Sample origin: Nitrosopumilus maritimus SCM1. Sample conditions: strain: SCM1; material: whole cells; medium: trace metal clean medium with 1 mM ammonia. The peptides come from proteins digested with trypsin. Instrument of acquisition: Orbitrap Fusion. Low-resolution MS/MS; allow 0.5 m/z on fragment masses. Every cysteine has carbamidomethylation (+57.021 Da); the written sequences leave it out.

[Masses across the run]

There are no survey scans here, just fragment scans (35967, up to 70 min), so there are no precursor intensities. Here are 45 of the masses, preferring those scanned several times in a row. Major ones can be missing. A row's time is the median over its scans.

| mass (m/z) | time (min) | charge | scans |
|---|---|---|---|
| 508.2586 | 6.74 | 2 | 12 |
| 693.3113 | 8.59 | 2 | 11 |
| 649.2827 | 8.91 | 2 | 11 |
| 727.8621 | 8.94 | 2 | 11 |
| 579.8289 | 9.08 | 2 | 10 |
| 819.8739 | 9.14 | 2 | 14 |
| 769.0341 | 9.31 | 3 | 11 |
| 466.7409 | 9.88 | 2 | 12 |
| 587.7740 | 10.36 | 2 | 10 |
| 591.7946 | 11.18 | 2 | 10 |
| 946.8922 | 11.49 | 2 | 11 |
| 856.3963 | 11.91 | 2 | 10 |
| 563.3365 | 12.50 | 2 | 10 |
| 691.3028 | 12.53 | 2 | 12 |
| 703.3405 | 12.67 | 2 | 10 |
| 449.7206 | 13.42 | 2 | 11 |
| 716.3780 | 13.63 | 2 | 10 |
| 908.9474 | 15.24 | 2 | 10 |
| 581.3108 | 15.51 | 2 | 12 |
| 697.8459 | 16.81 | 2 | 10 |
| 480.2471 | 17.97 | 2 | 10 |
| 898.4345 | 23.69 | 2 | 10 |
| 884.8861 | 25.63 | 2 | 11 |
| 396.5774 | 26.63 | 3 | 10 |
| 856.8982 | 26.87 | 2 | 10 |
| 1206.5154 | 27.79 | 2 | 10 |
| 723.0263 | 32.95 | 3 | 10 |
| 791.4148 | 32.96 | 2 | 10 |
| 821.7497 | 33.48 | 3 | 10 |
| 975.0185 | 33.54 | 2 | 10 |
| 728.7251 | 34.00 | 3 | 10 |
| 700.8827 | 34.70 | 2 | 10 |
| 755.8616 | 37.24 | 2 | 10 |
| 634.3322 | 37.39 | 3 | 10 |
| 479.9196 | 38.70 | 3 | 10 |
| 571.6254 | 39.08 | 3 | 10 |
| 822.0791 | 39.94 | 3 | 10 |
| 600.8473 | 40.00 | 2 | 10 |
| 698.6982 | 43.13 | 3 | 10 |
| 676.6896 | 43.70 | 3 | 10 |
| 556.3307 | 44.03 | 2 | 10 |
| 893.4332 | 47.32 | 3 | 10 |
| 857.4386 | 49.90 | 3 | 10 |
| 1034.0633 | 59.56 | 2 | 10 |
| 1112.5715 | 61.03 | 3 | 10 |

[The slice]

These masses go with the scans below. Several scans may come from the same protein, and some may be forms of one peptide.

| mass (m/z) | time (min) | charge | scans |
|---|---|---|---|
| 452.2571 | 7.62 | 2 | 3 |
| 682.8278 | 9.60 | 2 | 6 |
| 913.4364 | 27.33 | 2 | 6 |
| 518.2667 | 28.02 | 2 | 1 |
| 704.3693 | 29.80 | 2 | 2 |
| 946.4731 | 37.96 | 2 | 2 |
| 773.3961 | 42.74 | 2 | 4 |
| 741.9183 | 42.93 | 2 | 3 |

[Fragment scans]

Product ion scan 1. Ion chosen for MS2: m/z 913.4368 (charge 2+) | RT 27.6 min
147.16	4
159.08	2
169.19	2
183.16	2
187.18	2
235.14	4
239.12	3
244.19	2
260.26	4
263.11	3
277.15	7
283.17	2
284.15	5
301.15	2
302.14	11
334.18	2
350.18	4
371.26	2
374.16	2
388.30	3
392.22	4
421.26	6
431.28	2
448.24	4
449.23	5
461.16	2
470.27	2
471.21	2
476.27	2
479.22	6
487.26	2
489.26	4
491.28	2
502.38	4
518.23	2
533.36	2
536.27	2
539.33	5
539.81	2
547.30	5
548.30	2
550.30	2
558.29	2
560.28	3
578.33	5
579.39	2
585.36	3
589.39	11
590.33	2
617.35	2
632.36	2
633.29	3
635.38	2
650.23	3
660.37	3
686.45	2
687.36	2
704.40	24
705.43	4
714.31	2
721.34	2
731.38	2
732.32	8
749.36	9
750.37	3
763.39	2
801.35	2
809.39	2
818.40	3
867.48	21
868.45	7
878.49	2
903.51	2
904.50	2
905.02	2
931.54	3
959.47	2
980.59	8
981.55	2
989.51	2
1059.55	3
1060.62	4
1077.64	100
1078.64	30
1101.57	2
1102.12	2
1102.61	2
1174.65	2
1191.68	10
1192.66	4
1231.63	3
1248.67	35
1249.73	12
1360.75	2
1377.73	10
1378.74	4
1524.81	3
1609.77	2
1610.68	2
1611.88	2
Peak assignments: 147.16 -> y1 | 187.18 -> b2 | 260.26 -> y2 | 284.15 -> b3-H2O | 302.14 -> b3 | 371.26 -> y3-NH3 | 388.30 -> y3 | 421.26 -> a4 | 449.23 -> b4 | 502.38 -> y4 | 539.33 -> y9++ | 560.28 -> b5-H2O | 578.33 -> b5 | 579.39 -> b5 13C | 589.39 -> y5 | 590.33 -> y5 13C | 704.40 -> y6 | 705.43 -> y6 13C | 721.34 -> a7 | 731.38 -> b7-H2O | 732.32 -> b7-NH3 | 749.36 -> b7 | 750.37 -> b7 13C | 818.40 -> a8 | 867.48 -> y7 | 868.45 -> y7 13C | 931.54 -> a9 | 959.47 -> b9 | 980.59 -> y8 | 981.55 -> y8 13C | 1059.55 -> y9-H2O | 1060.62 -> y9-NH3 | 1077.64 -> y9 | 1078.64 -> y9 13C | 1191.68 -> y10 | 1192.66 -> y10 13C | 1231.63 -> y11-NH3 | 1248.67 -> y11 | 1249.73 -> y11 13C | 1360.75 -> y12-NH3 | 1377.73 -> y12 | 1378.74 -> y12 13C | 1524.81 -> y13
Potential peptides: {"VSDFEGNPLYDSNQLK": "high, 99%"}

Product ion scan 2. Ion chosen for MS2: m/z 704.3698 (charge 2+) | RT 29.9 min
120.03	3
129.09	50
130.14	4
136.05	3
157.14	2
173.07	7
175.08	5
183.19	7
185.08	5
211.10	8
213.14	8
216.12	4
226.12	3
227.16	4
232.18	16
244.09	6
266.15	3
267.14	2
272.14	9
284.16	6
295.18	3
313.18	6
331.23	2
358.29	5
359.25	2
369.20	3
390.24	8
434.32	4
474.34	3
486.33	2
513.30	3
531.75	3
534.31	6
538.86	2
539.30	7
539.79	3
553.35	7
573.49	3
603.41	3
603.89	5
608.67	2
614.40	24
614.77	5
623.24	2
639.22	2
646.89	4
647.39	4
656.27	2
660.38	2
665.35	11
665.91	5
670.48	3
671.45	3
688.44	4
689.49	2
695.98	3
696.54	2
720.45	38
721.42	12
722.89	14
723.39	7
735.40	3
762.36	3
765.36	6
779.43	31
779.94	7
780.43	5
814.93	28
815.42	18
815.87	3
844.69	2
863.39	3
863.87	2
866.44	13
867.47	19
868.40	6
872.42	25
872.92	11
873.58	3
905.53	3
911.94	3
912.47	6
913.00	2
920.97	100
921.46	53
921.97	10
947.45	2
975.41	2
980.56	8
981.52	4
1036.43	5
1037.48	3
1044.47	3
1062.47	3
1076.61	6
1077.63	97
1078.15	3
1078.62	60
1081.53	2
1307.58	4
Peak assignments: 120.03 -> immonium F | 136.05 -> immonium Y | 157.14 -> y1-H2O | 185.08 -> b2-H2O | 232.18 -> y2 | 313.18 -> b3-H2O | 331.23 -> b3 | 513.30 -> a5 | 603.41 -> y10++ | 646.89 -> y11++ | 660.38 -> a6 | 670.48 -> b6-H2O | 688.44 -> b6 | 689.49 -> b6 13C | 720.45 -> y6 | 721.42 -> y6 13C | 867.47 -> y7 | 868.40 -> y7 13C | 980.56 -> y8 | 981.52 -> y8 13C | 1077.63 -> y9
Potential peptides: {"DSKPLFPLYDGR": "high, 99%"}

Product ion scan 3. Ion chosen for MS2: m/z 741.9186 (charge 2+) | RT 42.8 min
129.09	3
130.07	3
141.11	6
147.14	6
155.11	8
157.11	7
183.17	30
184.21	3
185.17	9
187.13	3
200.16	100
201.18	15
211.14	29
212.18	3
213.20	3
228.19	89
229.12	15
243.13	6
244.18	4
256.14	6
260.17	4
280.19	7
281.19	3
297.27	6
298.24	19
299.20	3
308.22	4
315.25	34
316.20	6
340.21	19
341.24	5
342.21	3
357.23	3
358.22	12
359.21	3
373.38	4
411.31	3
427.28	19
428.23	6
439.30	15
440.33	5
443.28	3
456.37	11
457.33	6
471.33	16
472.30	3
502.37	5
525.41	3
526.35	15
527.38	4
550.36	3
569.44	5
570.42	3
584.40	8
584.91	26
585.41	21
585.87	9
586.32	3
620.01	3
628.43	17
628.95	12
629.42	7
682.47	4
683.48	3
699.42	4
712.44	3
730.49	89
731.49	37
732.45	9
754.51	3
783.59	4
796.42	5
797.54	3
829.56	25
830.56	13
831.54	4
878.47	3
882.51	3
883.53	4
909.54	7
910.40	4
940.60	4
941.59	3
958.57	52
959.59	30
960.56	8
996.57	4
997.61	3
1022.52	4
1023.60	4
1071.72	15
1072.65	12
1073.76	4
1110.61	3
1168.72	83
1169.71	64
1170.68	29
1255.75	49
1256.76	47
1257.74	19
Peak assignments: 147.14 -> y1 | 200.16 -> a2 | 211.14 -> b2-NH3 | 228.19 -> b2 | 260.17 -> y2 | 297.27 -> b3-H2O | 298.24 -> b3-NH3 | 315.25 -> b3 | 373.38 -> y3 | 502.37 -> y4 | 525.41 -> b5 | 584.91 -> y10++ | 628.43 -> y11++ | 712.44 -> y6-H2O | 730.49 -> y6 | 731.49 -> y6 13C | 829.56 -> y7 | 830.56 -> y7 13C | 940.60 -> y8-H2O | 958.57 -> y8 | 959.59 -> y8 13C | 1071.72 -> y9 | 1072.65 -> y9 13C | 1110.61 -> b10 | 1168.72 -> y10 | 1169.71 -> y10 13C | 1255.75 -> y11 | 1256.76 -> y11 13C
Potential peptides: {"NISPIEVPMEIIK": "high, 99%"}

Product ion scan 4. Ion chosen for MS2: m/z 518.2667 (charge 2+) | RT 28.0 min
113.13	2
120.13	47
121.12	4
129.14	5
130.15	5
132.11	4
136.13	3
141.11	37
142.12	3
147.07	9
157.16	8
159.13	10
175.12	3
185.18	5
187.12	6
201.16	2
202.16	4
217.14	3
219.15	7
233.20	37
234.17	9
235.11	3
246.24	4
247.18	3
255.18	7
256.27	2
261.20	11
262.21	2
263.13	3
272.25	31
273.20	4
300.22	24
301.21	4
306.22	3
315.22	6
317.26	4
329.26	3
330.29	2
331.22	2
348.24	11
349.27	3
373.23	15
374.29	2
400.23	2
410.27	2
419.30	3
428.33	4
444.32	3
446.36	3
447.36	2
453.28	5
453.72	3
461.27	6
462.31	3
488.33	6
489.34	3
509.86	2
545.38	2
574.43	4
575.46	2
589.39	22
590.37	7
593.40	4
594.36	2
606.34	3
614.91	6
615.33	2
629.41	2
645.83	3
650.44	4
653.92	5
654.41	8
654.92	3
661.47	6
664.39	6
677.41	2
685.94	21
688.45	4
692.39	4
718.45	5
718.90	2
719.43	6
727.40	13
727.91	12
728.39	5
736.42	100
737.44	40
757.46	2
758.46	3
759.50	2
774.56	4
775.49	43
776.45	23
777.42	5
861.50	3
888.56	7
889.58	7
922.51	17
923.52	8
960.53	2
Peak assignments: 120.13 -> immonium F | 157.16 -> y1-H2O | 159.13 -> immonium W | 175.12 -> y1 | 255.18 -> y2-NH3 | 272.25 -> y2 or a2 | 300.22 -> b2 | 373.23 -> y3 | 374.29 -> y3 13C | 419.30 -> a3 | 488.33 -> y4 | 489.34 -> y4 13C | 589.39 -> y5 | 590.37 -> y5 13C | 718.45 -> y6-H2O | 719.43 -> y6-NH3 | 736.42 -> y6 | 737.44 -> y6 13C | 861.50 -> b7 | 922.51 -> y7 | 923.52 -> y7 13C
Potential peptides: {"IWFTDTPR": "high, 99%"}

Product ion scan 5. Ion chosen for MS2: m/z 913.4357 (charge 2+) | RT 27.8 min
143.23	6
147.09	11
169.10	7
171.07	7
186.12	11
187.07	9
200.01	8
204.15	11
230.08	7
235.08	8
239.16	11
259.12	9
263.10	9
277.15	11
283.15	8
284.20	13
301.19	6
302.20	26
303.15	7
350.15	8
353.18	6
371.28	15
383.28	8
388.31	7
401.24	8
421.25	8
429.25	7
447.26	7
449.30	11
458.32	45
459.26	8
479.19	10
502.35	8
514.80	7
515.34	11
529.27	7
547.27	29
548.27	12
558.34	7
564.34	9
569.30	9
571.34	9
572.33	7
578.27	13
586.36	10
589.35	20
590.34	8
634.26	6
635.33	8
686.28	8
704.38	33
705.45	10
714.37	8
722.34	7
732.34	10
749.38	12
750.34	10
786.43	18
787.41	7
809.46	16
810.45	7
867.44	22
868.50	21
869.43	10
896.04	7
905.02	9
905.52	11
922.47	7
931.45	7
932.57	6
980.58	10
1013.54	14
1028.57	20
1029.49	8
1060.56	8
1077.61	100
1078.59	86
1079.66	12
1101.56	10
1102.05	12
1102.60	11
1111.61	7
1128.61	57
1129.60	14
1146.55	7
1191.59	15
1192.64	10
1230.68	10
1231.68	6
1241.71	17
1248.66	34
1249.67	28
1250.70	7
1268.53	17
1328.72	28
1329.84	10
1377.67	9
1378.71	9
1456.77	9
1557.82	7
The same precursor as scan 1 and at about the same time. The peaks in common include scan 1's y5, y6, y7, y8, y9, y10, y11 and y12.
Peak assignments: 147.09 -> y1 | 169.10 -> b2-H2O | 284.20 -> b3-H2O | 302.20 -> b3 | 371.28 -> y3-NH3 | 388.31 -> y3 | 421.25 -> a4 | 449.30 -> b4 | 502.35 -> y4 | 571.34 -> y5-H2O | 578.27 -> b5 | 589.35 -> y5 | 590.34 -> y5 13C | 635.33 -> b6 | 686.28 -> y6-H2O | 704.38 -> y6 | 705.45 -> y6 13C | 732.34 -> b7-NH3 | 749.38 -> b7 | 867.44 -> y7 | 931.45 -> a9 | 980.58 -> y8 | 1060.56 -> y9-NH3 | 1077.61 -> y9 | 1078.59 -> y9 13C | 1191.59 -> y10 | 1192.64 -> y10 13C | 1230.68 -> y11-H2O | 1248.66 -> y11 | 1249.67 -> y11 13C | 1377.67 -> y12 | 1378.71 -> y12 13C
Potential peptides: {"VSDFEGNPLYDSNQLK": "high, 99%"}

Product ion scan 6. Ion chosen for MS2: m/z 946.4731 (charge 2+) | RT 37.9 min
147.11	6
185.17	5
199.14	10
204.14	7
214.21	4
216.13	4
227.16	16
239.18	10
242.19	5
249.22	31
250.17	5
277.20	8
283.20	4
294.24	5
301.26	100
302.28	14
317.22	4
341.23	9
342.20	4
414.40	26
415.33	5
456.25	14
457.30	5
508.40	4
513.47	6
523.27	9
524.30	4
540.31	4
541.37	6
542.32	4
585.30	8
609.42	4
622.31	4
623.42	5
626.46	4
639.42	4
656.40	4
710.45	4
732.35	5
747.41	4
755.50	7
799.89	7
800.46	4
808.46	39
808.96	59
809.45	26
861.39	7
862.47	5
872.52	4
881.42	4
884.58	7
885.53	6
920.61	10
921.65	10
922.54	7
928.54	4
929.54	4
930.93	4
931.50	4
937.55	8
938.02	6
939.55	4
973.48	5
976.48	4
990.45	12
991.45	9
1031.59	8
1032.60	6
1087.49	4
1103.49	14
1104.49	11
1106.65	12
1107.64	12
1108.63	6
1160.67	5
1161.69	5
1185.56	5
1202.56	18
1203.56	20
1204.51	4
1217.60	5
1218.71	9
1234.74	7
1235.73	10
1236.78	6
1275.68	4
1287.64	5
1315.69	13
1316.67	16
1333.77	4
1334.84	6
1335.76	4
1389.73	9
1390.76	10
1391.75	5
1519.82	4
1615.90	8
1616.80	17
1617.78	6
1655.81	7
Peak assignments: 147.11 -> y1 | 204.14 -> y2 | 249.22 -> a2 | 277.20 -> b2 | 283.20 -> y3-H2O | 301.26 -> y3 | 414.40 -> y4 | 415.33 -> y4 13C | 513.47 -> y5 | 609.42 -> y6-NH3 | 626.46 -> y6 | 732.35 -> b6 | 755.50 -> y7 | 808.46 -> y14++ | 861.39 -> b7 | 884.58 -> y8 | 937.55 -> precursor-H2O++ | 990.45 -> b8-H2O | 1031.59 -> y9 | 1032.60 -> y9 13C | 1160.67 -> y10 | 1275.68 -> y11 | 1389.73 -> y12 | 1390.76 -> y12 13C | 1615.90 -> y14
Potential peptides: {"YIPENDEFEEIVLPGK": "high, 99%"}

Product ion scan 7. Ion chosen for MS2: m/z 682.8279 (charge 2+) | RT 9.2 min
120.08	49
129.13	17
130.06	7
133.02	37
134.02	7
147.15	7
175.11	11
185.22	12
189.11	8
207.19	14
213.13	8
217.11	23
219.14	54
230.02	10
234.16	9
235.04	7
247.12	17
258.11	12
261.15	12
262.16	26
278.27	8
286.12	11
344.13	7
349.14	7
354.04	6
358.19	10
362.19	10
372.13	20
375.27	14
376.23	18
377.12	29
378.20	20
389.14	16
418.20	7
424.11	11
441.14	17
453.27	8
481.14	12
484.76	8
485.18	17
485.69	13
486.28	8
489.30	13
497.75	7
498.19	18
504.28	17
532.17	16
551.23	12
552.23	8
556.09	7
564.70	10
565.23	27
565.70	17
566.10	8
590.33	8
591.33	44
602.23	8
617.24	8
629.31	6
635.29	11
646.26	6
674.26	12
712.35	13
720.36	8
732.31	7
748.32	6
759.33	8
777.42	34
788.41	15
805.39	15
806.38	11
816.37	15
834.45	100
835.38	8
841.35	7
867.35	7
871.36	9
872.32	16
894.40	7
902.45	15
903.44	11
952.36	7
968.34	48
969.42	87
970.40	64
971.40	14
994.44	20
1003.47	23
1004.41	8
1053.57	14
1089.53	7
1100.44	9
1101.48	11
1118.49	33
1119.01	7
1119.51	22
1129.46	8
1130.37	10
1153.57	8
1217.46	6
Peak assignments: 120.08 -> immonium F | 129.13 -> y1-H2O | 147.15 -> y1 | 219.14 -> a2 | 247.12 -> b2 | 261.15 -> y2 | 344.13 -> b3-H2O | 358.19 -> y3-H2O | 362.19 -> b3 | 376.23 -> y3 | 489.30 -> y4 | 720.36 -> a7 | 748.32 -> b7 | 788.41 -> y7 | 902.45 -> y8 | 1003.47 -> y9 | 1004.41 -> y9 13C | 1101.48 -> y10-NH3 | 1118.49 -> y10
Potential peptides: {"VFDTNGNQIDNK": "high, 99%"}

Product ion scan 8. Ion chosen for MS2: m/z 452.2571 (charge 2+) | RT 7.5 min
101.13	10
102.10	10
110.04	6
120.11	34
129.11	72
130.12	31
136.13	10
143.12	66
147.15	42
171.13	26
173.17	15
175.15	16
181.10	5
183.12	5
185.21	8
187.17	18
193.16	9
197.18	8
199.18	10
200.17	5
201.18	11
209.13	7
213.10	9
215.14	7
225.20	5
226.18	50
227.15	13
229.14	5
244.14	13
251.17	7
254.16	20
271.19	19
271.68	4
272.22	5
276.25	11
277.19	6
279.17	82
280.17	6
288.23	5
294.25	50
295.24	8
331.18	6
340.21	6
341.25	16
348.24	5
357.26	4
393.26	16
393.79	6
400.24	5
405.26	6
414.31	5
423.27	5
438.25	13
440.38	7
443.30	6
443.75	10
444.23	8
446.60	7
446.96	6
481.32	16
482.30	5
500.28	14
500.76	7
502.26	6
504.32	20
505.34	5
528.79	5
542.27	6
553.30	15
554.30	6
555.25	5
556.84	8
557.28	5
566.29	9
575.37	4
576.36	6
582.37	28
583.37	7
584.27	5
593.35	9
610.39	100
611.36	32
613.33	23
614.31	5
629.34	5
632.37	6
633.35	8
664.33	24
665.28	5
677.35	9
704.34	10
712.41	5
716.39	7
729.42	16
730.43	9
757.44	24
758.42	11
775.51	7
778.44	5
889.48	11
Peak assignments: 120.11 -> immonium F | 129.11 -> y1-H2O | 147.15 -> y1 | 254.16 -> b2-NH3 | 271.19 -> b2 | 276.25 -> y2-H2O | 294.25 -> y2 | 340.21 -> a3 | 405.26 -> y3-H2O | 423.27 -> y3 | 481.32 -> b4 | 482.30 -> b4 13C | 582.37 -> a5 | 593.35 -> b5-NH3 | 610.39 -> b5 | 611.36 -> b5 13C | 633.35 -> y5 | 729.42 -> a6 | 757.44 -> b6 | 758.42 -> b6 13C
Potential peptides: {"NRPIEFK": "high, 99%"}

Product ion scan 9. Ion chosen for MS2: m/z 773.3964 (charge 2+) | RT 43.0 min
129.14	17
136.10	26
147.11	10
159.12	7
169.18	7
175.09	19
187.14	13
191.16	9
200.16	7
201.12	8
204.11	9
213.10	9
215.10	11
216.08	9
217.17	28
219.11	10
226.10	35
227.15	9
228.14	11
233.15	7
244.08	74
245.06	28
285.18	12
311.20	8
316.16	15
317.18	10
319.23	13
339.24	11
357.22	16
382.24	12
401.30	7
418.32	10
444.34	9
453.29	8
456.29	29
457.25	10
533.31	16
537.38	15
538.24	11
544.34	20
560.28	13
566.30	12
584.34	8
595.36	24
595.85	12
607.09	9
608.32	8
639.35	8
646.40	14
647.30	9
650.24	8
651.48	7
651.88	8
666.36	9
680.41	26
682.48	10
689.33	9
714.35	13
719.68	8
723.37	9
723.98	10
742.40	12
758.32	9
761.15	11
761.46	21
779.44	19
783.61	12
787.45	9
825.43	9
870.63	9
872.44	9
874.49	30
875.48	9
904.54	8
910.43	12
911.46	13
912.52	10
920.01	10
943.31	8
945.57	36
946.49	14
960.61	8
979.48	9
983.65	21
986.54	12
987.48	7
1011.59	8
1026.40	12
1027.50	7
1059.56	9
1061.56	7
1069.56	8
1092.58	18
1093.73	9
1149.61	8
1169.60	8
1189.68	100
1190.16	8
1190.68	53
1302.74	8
Peak assignments: 129.14 -> y1-H2O | 147.11 -> y1 | 187.14 -> y2-NH3 | 204.11 -> y2 | 226.10 -> b2-H2O | 244.08 -> b2 | 319.23 -> y3 | 339.24 -> b3-H2O | 357.22 -> b3 | 401.30 -> y4-NH3 | 418.32 -> y4 | 533.31 -> y5 | 584.34 -> b5-NH3 | 595.36 -> y11++ | 646.40 -> y6 | 651.88 -> y12++ | 761.46 -> y7 | 874.49 -> y8 | 875.48 -> y8 13C | 945.57 -> y9 | 946.49 -> y9 13C | 1092.58 -> y10 | 1093.73 -> y10 13C | 1189.68 -> y11 | 1302.74 -> y12
Potential peptides: {"ENLPFALDIDVDGK": "high, 99%"}

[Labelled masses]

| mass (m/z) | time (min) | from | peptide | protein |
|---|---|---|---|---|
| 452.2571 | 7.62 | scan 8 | NRPIEFK | Copper resistance D domain protein (A9A1N3) |
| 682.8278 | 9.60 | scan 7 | VFDTNGNQIDNK | Copper resistance D domain protein (A9A1N3) |
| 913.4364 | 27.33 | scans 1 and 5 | VSDFEGNPLYDSNQLK | Copper resistance D domain protein (A9A1N3) |
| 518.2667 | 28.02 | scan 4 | IWFTDTPR | Copper resistance D domain protein (A9A1N3) |
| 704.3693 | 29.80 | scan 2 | DSKPLFPLYDGR | Copper resistance D domain protein (A9A1N3) |
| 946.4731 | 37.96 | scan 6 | YIPENDEFEEIVLPGK | Copper resistance D domain protein (A9A1N3) |
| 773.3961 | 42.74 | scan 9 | ENLPFALDIDVDGK | Copper resistance D domain protein (A9A1N3) |
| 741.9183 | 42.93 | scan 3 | NISPIEVPMEIIK | Copper resistance D domain protein (A9A1N3) |

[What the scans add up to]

- Scans 1, 2, 3, 4, 5, 6, 7, 8 and 9: 8 peptides of Copper resistance D domain protein (Nmar_1652, A9A1N3). These scans cover residues 60-71, 484-499, 508-520, 524-530, 582-593, 637-644 and 698-727 of its 927 residues.